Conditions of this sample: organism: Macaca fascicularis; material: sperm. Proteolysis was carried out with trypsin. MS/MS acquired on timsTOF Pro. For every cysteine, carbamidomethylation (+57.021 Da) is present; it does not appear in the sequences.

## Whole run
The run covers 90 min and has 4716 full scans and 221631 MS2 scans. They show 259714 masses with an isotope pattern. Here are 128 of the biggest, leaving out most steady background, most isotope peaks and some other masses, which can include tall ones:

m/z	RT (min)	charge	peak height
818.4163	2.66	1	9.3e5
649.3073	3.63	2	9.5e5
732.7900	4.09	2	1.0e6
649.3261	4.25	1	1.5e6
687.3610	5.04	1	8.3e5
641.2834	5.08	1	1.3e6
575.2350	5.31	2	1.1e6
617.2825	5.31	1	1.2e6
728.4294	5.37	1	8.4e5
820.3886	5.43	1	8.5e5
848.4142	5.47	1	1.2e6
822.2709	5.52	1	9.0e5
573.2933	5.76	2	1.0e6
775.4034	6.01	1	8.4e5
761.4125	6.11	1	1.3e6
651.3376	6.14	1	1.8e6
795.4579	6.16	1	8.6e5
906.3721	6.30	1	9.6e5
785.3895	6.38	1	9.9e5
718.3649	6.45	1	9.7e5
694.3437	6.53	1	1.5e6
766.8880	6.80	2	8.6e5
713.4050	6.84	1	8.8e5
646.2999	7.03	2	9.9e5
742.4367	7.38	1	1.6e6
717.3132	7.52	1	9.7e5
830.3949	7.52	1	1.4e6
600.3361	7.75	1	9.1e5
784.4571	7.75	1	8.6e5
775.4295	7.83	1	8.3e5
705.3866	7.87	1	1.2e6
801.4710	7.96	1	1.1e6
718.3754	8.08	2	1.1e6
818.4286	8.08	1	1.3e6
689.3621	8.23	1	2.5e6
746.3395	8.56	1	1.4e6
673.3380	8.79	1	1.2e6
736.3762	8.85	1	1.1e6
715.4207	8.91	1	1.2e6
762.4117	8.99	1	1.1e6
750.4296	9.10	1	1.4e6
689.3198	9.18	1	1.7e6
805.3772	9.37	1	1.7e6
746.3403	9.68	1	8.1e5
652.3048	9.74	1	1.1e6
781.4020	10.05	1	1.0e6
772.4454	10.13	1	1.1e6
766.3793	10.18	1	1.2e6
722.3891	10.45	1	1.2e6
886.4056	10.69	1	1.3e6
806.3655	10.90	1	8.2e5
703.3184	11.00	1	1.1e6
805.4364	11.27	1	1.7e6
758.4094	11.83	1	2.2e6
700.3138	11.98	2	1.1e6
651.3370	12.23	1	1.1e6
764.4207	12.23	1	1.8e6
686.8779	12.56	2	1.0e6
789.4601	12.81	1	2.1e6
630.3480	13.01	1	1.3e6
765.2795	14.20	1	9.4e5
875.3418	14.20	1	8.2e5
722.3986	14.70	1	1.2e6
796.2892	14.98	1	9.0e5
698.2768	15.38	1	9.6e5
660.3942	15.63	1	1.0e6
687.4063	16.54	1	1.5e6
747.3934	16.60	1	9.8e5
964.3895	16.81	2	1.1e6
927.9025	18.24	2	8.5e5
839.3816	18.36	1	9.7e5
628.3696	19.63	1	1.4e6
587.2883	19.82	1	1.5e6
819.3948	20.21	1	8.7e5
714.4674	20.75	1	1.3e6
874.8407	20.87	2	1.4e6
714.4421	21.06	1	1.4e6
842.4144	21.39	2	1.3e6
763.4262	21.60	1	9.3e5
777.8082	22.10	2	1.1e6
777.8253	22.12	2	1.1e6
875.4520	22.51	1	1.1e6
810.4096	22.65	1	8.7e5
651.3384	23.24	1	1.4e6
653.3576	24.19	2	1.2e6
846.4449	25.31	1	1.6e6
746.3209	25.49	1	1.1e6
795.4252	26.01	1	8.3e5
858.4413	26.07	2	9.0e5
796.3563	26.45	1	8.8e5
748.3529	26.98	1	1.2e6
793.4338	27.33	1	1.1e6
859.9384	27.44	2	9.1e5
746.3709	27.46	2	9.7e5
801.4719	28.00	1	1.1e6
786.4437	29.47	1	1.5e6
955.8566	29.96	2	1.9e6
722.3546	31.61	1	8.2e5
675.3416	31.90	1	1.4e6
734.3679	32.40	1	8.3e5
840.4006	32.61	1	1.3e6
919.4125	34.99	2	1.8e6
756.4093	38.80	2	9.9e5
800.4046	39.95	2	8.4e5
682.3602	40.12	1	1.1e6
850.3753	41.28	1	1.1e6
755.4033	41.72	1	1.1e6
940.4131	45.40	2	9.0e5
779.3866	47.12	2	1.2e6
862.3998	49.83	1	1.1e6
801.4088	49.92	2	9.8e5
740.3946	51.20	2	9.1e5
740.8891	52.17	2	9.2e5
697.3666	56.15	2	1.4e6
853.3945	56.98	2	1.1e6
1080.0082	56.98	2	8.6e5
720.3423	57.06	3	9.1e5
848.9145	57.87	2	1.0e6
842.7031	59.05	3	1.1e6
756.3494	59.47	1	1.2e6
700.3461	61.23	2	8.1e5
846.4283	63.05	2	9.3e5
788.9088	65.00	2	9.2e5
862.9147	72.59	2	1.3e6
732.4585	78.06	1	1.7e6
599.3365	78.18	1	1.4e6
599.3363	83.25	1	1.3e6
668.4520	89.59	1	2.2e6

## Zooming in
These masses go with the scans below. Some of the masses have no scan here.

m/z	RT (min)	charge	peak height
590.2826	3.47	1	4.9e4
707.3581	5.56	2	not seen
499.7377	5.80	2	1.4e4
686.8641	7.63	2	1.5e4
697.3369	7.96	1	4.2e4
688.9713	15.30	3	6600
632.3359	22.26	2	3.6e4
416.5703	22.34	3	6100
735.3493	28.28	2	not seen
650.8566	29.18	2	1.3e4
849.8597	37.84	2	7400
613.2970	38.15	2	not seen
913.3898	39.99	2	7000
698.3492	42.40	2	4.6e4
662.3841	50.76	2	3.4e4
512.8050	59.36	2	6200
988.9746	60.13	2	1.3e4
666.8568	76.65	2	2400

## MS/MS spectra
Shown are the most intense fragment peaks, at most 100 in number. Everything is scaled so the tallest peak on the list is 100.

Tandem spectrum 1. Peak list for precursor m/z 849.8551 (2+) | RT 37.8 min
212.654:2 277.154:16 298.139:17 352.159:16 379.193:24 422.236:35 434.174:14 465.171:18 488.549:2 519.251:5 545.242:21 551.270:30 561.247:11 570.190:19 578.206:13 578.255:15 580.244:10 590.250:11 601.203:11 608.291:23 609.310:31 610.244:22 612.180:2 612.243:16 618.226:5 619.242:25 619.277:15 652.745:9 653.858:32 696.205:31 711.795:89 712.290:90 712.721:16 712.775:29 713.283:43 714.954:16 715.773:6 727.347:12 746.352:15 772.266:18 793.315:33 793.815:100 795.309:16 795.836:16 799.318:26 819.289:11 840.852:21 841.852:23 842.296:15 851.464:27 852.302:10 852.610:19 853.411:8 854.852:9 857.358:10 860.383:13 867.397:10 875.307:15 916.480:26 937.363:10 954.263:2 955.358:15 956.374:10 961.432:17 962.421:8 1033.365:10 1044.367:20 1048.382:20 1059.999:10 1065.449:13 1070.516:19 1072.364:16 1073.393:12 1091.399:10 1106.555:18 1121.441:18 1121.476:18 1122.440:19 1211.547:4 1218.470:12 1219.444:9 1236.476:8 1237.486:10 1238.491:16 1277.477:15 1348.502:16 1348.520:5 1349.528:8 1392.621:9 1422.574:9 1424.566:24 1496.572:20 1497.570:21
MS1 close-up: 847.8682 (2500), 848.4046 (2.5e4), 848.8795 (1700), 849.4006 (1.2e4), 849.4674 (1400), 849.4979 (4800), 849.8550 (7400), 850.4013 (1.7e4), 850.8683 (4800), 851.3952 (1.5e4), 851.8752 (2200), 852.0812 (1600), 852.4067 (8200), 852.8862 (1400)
Suggested sequence: IYWDCTDHGEAFGK, 0.99
Peak labels: 277.154 = b2, 422.236 = y4, 465.171 = YWD internal, 551.270 = y5, 561.247 = y10^2, 578.255 = b4, 608.291 = y6, 610.244 = y11-17^2, 711.795 = y12^2, 712.290 = y12^2 iso1, 727.347 = y7-18, 793.315 = y13^2, 840.852 = p-18^2, 860.383 = y8, 961.432 = y9, 1073.393 = b8-18, 1091.399 = b8, 1121.476 = y10, 1218.470 = y11-18, 1219.444 = y11-17, 1236.476 = y11, 1237.486 = y11 iso1, 1277.477 = b10, 1348.520 = b11, 1422.574 = y12

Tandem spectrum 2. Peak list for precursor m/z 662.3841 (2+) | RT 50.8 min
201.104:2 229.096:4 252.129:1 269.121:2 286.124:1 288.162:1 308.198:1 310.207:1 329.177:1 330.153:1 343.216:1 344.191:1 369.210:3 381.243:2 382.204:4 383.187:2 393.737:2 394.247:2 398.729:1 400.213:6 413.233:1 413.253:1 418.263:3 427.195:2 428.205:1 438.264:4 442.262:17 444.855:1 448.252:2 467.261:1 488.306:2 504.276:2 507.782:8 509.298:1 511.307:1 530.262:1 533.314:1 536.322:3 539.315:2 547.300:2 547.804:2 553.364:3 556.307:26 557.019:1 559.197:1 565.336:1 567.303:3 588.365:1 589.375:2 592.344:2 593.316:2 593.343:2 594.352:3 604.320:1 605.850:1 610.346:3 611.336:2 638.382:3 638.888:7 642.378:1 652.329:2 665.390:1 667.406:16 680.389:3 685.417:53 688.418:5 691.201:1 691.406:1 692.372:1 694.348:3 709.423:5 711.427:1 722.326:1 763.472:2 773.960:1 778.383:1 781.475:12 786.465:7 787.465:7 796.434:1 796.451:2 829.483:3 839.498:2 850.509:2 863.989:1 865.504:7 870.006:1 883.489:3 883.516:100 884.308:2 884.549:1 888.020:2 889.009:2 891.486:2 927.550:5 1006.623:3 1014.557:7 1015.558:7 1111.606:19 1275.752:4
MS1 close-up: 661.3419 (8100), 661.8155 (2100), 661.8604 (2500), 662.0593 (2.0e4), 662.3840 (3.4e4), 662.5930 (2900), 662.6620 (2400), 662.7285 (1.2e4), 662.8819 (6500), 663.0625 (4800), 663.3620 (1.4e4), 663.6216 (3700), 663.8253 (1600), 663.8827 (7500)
Suggested sequence: LVPMPTPGLTLGK, 0.99
Peak labels: 310.207 = b3, 343.216 = y7^2, 369.210 = TPGL internal, 393.737 = y8^2, 418.263 = y4, 427.195 = PMPT internal, 442.262 = y9^2, 507.782 = y10^2, 539.315 = PGLTLG internal, 547.300 = y11-18^2, 547.804 = y11-18^2 iso1, 556.307 = y11^2, 588.365 = y6, 667.406 = y7-18, 685.417 = y7, 786.465 = y8, 787.465 = y8 iso1, 865.504 = y9-18, 883.516 = y9, 1014.557 = y10, 1015.558 = y10 iso1, 1111.606 = y11

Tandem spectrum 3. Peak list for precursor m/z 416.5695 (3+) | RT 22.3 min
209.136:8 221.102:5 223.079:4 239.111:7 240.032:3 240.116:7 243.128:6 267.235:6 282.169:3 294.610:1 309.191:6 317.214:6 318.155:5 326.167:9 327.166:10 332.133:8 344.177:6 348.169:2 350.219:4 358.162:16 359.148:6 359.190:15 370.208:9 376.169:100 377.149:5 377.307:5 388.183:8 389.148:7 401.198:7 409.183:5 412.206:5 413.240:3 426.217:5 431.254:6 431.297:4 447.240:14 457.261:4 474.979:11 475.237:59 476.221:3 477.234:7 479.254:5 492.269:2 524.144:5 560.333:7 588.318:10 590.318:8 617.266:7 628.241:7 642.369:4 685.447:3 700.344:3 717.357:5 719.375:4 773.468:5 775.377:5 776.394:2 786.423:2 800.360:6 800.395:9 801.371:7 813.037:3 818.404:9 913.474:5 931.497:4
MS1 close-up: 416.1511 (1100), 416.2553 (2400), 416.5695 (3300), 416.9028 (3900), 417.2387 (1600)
Suggested sequence: not identified

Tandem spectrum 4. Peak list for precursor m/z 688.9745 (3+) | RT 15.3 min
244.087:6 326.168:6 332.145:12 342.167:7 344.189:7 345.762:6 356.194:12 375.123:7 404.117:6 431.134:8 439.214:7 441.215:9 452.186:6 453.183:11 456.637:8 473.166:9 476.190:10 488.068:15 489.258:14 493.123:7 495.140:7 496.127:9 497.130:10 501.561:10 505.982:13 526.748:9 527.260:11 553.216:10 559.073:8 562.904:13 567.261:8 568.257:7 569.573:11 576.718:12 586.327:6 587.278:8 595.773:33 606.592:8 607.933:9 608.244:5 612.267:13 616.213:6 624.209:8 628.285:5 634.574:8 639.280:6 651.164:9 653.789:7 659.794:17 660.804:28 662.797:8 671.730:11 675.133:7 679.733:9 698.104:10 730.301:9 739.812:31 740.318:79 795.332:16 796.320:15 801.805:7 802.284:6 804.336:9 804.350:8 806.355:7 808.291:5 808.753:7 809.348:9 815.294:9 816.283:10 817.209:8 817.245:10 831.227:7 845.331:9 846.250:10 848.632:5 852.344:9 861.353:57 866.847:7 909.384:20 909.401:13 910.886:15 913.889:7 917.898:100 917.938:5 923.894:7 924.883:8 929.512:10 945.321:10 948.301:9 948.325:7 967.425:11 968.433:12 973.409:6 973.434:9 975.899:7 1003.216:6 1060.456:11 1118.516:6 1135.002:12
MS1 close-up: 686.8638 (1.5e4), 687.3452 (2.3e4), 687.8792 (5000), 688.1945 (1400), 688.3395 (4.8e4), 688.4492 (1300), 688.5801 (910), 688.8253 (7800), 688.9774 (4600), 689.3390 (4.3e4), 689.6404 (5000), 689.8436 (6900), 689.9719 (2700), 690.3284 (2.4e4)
Suggested sequence: MVLNECQGGSCIQRPCR, 0.90
Peak labels: 404.117 = NEC internal, 441.215 = b4-17, 567.261 = y9^2, 587.278 = b5, 595.773 = y10^2, 612.267 = y15^3, 659.794 = y11^2, 739.812 = y12^2, 795.332 = y13-18^2, 804.336 = y13^2, 852.344 = y14-18^2, 861.353 = y14^2, 909.384 = y15-17^2, 917.898 = y15^2, 967.425 = y16^2

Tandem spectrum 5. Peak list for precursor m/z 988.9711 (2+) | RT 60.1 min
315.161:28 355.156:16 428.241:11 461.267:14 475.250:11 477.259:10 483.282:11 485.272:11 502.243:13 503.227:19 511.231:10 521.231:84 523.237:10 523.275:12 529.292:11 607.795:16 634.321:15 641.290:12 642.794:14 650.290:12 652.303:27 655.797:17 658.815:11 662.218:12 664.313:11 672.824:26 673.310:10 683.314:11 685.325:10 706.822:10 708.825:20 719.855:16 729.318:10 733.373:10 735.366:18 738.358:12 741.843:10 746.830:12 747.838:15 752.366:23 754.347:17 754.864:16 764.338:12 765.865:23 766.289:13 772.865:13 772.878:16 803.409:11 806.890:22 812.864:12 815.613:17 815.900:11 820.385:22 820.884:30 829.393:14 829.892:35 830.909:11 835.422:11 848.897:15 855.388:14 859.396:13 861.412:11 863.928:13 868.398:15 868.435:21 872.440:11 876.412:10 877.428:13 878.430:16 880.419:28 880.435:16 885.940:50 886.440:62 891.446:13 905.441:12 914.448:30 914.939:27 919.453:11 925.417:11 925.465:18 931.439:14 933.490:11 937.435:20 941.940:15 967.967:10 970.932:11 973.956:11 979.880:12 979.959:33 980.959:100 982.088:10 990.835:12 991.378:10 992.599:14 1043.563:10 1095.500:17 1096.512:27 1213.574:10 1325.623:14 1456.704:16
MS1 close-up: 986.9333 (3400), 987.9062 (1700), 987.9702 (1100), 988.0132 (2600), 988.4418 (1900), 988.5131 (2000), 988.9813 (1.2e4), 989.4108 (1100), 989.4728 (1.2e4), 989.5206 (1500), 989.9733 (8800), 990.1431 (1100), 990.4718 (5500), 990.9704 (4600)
Suggested sequence: LQPHEFQGGTFTISNLGM, 0.99
Peak labels: 315.161 = ISN internal, 503.227 = y5-18, 521.231 = y5, 634.321 = y6, 719.855 = b13-18^2, 735.366 = y7, 752.366 = b6, 820.385 = b15-18^2, 820.884 = b15-17^2, 829.393 = b15^2, 859.396 = y16-18^2, 868.398 = y16^2, 877.428 = b16-17^2, 880.435 = b7, 885.940 = b16^2, 886.440 = b16^2 iso1, 905.441 = b17-18^2, 914.448 = b17^2, 919.453 = b8-18, 937.435 = b8, 979.959 = p-18^2, 1095.500 = b10, 1325.623 = b12-18, 1456.704 = b13

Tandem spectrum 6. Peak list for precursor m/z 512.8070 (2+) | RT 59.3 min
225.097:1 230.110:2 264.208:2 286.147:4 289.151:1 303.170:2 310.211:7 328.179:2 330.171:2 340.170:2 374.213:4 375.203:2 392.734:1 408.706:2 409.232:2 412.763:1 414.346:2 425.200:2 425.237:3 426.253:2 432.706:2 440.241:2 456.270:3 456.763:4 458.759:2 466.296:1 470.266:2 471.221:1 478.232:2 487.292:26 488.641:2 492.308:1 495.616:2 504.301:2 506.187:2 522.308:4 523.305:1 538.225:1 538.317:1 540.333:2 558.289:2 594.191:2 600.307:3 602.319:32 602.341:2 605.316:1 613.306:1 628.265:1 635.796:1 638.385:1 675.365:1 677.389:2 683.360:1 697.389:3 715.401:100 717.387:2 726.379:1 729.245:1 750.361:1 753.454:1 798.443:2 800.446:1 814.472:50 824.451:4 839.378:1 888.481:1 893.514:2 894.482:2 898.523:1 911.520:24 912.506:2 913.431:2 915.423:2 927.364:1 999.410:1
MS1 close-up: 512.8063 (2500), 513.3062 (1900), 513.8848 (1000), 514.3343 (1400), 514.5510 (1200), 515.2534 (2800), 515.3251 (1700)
Suggested sequence: LPVLDLAQR, 0.99
Peak labels: 286.147 = y2-17, 303.170 = y2, 310.211 = b3, 374.213 = y3, 425.237 = PVLD internal, 456.270 = y8^2, 470.266 = y4-17, 487.292 = y4, 504.301 = p-17^2, 538.317 = b5, 602.319 = y5, 697.389 = y6-18, 715.401 = y6, 814.472 = y7, 893.514 = y8-18, 894.482 = y8-17, 911.520 = y8

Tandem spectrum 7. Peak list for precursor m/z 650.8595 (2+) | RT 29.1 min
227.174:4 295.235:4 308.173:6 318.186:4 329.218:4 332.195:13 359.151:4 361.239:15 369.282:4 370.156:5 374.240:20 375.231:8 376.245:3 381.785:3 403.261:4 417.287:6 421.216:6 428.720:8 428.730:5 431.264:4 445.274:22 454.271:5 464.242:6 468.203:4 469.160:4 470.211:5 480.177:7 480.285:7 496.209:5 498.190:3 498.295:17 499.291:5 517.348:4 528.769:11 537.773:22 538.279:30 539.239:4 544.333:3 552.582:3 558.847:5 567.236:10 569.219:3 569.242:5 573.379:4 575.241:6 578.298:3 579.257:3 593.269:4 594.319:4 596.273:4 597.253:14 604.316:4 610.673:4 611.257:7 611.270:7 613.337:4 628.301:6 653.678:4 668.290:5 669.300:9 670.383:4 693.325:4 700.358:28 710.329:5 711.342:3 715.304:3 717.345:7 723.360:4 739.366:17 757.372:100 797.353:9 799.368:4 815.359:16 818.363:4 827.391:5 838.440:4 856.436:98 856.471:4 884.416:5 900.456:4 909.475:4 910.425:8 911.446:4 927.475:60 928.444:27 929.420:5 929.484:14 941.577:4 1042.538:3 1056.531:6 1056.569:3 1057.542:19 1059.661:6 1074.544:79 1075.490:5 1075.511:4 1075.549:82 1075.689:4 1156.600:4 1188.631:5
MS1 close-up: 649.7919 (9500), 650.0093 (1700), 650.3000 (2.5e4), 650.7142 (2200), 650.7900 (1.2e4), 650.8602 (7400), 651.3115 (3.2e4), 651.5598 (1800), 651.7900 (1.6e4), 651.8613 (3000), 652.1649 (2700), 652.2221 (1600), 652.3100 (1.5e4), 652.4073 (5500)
Suggested sequence: IIFAVGSDHTLK, 0.99
Peak labels: 227.174 = b2, 332.195 = IFA internal, 359.151 = VGSD internal, 361.239 = y3, 374.240 = b3, 428.730 = y8^2, 445.274 = b4, 464.242 = y9^2, 480.285 = y4-18, 498.295 = y4, 528.769 = y10-18^2, 537.773 = y10^2, 544.333 = b5, 594.319 = y11^2, 613.337 = y5, 670.383 = b7-18, 700.358 = y6, 739.366 = y7-18, 757.372 = y7, 838.440 = y8-18, 856.436 = y8, 909.475 = y9-18, 927.475 = y9, 1056.531 = y10-18, 1057.542 = y10-17, 1074.544 = y10, 1075.549 = y10 iso1

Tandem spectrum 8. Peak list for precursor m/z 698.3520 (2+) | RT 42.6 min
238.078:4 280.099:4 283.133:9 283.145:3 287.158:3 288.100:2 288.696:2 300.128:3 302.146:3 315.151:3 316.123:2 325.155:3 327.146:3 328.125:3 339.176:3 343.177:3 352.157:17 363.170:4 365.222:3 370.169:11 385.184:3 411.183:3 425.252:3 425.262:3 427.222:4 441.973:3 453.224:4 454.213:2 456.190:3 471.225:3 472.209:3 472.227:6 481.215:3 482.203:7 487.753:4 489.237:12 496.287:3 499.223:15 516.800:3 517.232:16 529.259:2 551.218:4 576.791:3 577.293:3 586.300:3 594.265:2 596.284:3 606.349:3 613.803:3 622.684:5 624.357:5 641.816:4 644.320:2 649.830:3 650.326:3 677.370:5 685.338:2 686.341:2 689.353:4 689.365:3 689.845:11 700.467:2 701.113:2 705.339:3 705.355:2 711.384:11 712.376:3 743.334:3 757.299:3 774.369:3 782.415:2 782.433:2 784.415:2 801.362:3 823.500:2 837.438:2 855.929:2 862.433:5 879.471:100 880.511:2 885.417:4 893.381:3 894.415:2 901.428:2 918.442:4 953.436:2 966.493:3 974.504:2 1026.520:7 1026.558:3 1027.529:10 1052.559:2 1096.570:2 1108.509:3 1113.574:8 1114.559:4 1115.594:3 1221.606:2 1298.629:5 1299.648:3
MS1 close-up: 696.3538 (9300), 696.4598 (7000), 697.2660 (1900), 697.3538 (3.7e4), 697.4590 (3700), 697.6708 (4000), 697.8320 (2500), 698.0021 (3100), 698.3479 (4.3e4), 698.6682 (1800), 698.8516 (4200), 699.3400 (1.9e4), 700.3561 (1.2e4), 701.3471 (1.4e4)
Suggested sequence: PGQSFPASQAHLR, 0.99
Peak labels: 283.145 = b3, 352.157 = b4-18, 370.169 = b4, 425.262 = y3, 499.223 = b5-18, 517.232 = b5, 596.284 = b6-18, 624.357 = y5, 649.830 = y12^2, 650.326 = y12^2 iso1, 685.338 = b7, 689.353 = p-18^2, 689.845 = p-17^2, 711.384 = y6, 782.433 = y7, 879.471 = y8, 953.436 = b10-18, 1026.558 = y9, 1096.570 = y10-17, 1108.509 = b11, 1113.574 = y10, 1221.606 = b12

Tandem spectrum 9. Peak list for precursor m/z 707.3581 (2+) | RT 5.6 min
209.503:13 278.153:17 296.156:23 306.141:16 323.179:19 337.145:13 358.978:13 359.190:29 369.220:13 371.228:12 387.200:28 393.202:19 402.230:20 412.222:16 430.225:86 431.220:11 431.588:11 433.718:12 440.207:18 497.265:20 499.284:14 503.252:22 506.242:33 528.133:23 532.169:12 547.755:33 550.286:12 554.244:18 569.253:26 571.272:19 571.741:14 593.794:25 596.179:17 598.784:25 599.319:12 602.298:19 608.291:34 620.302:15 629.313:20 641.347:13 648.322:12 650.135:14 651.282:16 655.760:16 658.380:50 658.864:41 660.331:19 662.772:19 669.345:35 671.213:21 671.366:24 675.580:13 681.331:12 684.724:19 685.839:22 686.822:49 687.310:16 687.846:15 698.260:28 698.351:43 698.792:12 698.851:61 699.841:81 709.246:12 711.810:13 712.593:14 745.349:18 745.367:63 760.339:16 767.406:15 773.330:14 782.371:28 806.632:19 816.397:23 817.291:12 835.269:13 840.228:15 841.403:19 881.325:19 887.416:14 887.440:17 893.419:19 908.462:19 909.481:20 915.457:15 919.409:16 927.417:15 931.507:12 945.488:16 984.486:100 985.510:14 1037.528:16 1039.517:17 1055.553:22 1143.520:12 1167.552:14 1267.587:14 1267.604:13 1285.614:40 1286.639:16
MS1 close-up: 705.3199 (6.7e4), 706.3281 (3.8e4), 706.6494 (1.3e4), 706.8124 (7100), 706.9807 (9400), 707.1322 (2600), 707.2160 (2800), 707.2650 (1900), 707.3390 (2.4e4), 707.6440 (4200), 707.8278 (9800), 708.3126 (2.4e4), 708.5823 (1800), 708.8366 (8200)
Suggested sequence: KTEAPAAPAAQ(deam)ETK, 0.98
Peak labels: 359.190 = b3, 402.230 = a4, 412.222 = b4-18, 430.225 = b4, 506.242 = y4, 648.322 = y6, 669.345 = b7, 698.351 = p-18^2, 698.851 = p-17^2, 745.367 = y7, 816.397 = y8, 887.440 = y9, 908.462 = b10, 984.486 = y10, 1037.528 = b11, 1167.552 = y12-17, 1267.604 = b13, 1285.614 = y13

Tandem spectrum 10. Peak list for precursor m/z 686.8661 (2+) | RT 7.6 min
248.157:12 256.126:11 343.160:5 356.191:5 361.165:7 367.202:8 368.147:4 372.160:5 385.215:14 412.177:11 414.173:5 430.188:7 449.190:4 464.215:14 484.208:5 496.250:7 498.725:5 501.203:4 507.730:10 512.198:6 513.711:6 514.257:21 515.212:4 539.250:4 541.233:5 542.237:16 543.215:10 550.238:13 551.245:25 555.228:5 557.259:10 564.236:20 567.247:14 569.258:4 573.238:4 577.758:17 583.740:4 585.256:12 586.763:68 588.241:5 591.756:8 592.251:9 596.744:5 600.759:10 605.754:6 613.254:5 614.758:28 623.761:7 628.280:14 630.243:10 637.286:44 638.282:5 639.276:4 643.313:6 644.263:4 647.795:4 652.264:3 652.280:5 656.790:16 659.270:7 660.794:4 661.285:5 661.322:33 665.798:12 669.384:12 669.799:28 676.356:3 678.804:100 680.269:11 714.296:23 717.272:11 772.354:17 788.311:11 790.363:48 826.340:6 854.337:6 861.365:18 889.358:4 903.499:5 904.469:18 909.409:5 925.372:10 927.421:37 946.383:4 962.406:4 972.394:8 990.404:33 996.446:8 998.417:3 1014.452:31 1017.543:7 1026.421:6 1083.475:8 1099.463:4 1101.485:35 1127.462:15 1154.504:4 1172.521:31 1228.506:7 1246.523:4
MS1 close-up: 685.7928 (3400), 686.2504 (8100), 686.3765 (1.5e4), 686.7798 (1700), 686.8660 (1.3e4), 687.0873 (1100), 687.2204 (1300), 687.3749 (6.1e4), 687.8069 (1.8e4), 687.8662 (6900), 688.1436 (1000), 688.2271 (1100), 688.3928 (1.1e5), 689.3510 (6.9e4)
Suggested sequence: NQLIVESAENKK, 0.90
Peak labels: 356.191 = b3, 676.356 = y6, 904.469 = y8, 1017.543 = y9

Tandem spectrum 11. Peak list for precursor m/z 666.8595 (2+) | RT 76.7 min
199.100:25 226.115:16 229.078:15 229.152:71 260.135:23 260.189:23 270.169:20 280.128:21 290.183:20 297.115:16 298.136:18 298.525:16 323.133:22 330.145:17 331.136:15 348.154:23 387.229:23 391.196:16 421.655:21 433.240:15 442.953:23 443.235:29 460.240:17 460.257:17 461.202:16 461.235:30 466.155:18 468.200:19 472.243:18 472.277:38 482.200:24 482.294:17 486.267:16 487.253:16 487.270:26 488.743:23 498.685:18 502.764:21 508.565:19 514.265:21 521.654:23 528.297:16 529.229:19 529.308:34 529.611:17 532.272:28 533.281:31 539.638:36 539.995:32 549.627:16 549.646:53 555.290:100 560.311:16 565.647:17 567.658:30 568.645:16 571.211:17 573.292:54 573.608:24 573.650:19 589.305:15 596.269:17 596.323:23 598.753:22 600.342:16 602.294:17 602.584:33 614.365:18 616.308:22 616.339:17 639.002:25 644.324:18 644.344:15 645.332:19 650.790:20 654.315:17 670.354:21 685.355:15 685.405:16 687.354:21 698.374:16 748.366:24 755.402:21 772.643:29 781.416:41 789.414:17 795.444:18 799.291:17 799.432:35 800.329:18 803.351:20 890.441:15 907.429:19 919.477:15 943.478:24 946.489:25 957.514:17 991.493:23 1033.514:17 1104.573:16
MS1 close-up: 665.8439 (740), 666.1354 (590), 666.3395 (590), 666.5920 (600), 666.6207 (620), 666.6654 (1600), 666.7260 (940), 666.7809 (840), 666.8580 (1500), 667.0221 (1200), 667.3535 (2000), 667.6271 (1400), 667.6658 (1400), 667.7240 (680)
Suggested sequence: VM(ox)TIAPGLFGTPL, 0.99
Peak labels: 229.152 = y2, 330.145 = b3-18, 348.154 = b3, 387.229 = y4, 433.240 = a4, 443.235 = b4-18, 461.235 = b4, 514.265 = b5-18, 532.272 = b5, 781.416 = b8-18, 799.432 = b8, 946.489 = b9, 1104.573 = b11

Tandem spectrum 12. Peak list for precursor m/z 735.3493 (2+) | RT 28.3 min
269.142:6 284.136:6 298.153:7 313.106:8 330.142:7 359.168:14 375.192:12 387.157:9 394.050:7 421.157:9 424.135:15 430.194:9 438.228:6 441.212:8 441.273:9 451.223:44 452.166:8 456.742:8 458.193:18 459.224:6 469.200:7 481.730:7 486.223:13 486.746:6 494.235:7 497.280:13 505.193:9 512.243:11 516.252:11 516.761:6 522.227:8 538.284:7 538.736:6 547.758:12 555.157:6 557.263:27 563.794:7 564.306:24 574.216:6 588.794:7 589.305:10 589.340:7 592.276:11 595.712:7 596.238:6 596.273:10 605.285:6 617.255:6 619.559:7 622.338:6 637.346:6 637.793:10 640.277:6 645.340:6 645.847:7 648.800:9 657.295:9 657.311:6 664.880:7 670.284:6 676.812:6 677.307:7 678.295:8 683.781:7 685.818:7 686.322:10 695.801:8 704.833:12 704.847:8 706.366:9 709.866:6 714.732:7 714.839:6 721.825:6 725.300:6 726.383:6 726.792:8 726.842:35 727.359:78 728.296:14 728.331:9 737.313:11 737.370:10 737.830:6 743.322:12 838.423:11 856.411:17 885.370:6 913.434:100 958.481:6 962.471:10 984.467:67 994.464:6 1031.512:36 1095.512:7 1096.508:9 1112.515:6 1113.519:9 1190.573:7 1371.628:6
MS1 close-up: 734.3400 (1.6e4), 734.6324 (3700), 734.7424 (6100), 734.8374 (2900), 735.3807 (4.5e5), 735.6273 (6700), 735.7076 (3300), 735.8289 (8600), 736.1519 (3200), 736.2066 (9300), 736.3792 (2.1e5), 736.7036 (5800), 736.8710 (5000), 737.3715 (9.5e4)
Suggested sequence: VGSNQAGEYIFER, 0.99
Peak labels: 387.157 = GSNQ internal, 451.223 = y3, 469.200 = b5-17, 486.223 = b5, 547.758 = y9-18^2, 557.263 = b6, 564.306 = y4, 596.273 = b7-18, 605.285 = y10-17^2, 648.800 = y11-17^2, 657.311 = y11^2, 676.812 = y12-18^2, 677.307 = y12-17^2, 685.818 = y12^2, 686.322 = y12^2 iso1, 725.300 = b8-18, 726.842 = p-17^2, 727.359 = y5, 743.322 = b8, 856.411 = y6, 913.434 = y7, 984.467 = y8, 1095.512 = y9-17, 1096.508 = y9-17 iso1, 1112.515 = y9, 1113.519 = y9 iso1

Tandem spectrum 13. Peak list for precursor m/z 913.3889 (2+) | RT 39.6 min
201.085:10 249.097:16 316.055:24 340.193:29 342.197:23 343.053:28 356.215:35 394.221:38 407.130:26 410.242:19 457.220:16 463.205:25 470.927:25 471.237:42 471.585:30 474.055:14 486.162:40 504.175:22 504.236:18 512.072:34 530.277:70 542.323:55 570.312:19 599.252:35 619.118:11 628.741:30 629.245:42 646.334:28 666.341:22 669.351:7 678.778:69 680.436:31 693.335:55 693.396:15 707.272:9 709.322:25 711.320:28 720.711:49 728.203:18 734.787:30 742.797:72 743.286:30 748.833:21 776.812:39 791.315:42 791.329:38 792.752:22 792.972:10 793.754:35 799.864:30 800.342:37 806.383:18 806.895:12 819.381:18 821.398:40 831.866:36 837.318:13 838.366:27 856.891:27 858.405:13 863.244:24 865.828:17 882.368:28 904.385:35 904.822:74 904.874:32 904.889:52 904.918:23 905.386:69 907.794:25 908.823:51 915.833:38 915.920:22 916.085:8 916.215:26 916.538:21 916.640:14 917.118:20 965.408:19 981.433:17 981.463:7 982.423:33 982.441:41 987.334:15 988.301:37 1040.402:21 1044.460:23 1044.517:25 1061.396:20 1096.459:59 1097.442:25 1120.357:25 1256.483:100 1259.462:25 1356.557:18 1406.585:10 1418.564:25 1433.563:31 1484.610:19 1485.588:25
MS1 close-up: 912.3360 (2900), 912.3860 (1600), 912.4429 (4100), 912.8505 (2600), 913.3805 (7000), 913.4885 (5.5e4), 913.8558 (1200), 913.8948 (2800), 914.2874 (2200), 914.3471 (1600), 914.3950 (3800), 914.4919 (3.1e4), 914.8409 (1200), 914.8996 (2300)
Suggested sequence: DLIEVCDCQYHFAR, 0.99
Peak labels: 342.197 = b3, 356.215 = LIE internal, 471.237 = b4, 530.277 = y4, 570.312 = b5, 628.741 = y9^2, 629.245 = y9^2 iso1, 693.335 = y5, 742.797 = y11^2, 821.398 = y6, 904.385 = p-18^2, 904.889 = p-17^2, 905.386 = p-17^2 iso1, 981.433 = y7, 1096.459 = y8, 1256.483 = y9, 1433.563 = b11, 1484.610 = y11

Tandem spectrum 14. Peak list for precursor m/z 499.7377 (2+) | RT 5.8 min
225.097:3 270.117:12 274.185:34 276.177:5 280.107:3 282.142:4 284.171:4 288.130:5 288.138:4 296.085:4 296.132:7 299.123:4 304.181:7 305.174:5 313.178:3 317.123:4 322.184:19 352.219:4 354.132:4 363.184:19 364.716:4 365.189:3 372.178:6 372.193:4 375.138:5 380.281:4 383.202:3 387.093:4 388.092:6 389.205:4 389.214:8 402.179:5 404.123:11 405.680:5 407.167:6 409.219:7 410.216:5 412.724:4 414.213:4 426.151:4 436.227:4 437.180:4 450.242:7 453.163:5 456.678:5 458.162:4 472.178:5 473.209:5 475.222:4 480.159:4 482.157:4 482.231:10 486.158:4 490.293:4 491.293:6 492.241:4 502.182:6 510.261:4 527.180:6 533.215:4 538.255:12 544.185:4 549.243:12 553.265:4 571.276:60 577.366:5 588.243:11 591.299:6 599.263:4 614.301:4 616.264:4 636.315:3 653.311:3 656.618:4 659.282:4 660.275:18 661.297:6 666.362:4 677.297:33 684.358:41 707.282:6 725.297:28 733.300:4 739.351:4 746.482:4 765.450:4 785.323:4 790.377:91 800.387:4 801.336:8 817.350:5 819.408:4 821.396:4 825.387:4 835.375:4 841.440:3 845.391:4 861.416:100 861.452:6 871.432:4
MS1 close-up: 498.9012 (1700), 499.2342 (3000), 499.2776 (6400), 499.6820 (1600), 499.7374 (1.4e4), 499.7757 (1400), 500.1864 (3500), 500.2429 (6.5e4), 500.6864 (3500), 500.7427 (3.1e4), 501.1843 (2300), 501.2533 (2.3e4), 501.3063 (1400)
Suggested sequence: HAIQCDVR, 0.99
Peak labels: 274.185 = y2, 322.184 = b3, 389.214 = y3, 402.179 = IQC internal, 450.242 = b4, 473.209 = AIQC internal, 549.243 = y4, 659.282 = y5-18, 660.275 = y5-17, 677.297 = y5, 707.282 = b6-18, 725.297 = b6, 790.377 = y6, 861.416 = y7

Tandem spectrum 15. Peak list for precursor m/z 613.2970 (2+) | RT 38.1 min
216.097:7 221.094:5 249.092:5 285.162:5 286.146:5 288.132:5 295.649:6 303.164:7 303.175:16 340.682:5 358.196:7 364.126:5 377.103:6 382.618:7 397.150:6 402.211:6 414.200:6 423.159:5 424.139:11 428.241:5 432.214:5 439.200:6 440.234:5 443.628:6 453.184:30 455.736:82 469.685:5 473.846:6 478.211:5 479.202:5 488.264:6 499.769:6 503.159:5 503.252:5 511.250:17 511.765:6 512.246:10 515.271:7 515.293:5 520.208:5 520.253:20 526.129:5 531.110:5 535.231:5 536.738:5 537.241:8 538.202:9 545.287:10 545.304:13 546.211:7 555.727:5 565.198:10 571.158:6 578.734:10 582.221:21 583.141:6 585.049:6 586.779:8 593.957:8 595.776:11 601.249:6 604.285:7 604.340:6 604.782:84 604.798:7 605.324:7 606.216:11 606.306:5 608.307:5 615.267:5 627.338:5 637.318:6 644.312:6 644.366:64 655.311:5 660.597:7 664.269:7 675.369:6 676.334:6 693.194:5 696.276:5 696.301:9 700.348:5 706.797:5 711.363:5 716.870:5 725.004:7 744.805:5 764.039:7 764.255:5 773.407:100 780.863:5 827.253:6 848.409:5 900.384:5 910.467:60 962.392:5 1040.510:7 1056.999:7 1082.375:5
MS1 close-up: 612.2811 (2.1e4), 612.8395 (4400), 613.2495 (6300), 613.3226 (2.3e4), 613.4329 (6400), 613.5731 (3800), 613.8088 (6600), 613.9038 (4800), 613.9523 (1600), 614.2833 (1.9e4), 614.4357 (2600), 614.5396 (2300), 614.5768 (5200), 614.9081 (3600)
Suggested sequence: WEHEVLEQR, 0.99
Peak labels: 285.162 = y2-18, 286.146 = y2-17, 288.132 = a2, 303.175 = y2, 414.200 = y3-18, 432.214 = y3, 453.184 = b3, 455.736 = y7^2, 511.250 = y8-18^2, 520.253 = y8^2, 545.304 = y4, 582.221 = b4, 604.285 = p-18^2, 604.782 = p-17^2, 627.338 = y5-17, 644.366 = y5, 773.407 = y6, 910.467 = y7

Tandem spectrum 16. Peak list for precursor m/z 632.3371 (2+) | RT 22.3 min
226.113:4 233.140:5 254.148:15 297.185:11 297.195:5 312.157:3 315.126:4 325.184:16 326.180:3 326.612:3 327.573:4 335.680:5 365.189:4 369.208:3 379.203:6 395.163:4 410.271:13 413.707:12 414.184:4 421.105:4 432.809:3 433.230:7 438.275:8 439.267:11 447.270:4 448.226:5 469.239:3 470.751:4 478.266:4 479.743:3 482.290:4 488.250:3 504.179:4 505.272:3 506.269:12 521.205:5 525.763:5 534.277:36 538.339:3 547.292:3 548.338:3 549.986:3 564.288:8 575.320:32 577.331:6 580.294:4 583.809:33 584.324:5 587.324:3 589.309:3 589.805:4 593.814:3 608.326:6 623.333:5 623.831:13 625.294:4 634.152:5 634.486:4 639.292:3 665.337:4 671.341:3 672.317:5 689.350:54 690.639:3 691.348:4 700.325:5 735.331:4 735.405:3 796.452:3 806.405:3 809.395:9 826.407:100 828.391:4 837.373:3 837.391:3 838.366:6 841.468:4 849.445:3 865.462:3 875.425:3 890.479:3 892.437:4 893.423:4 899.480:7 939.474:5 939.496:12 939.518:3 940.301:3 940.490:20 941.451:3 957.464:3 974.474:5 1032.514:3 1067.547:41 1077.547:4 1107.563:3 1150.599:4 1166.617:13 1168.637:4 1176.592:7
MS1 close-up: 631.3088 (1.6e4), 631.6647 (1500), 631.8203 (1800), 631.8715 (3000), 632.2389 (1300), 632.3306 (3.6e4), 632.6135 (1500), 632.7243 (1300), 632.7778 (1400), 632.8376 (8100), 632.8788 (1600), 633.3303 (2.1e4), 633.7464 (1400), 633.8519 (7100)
Suggested sequence: PVGAIHNAESLR, 0.99
Peak labels: 254.148 = b3, 315.126 = NAE internal, 325.184 = b4, 365.189 = IHN internal, 379.203 = GAIH internal, 413.707 = y7^2, 525.763 = y10-17^2, 534.277 = y10^2, 575.320 = b6, 583.809 = y11^2, 623.333 = p-18^2, 623.831 = p-17^2, 671.341 = y6-18, 672.317 = y6-17, 689.350 = y6, 826.407 = y7, 939.496 = y8, 1067.547 = y10, 1166.617 = y11

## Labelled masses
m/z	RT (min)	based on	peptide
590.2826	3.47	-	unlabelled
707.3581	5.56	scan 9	KTEAPAAPAAQ(deam)ETK
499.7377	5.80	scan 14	HAIQCDVR
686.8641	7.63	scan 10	NQLIVESAENKK
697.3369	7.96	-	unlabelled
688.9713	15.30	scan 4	MVLNECQGGSCIQRPCR
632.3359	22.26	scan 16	PVGAIHNAESLR
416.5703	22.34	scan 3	unlabelled
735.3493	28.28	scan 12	VGSNQAGEYIFER
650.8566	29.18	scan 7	IIFAVGSDHTLK
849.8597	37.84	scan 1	IYWDCTDHGEAFGK
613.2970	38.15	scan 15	WEHEVLEQR
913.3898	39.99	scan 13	DLIEVCDCQYHFAR
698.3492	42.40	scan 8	PGQSFPASQAHLR
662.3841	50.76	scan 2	LVPMPTPGLTLGK
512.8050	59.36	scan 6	LPVLDLAQR
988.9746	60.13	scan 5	LQPHEFQGGTFTISNLGM
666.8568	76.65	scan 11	VM(ox)TIAPGLFGTPL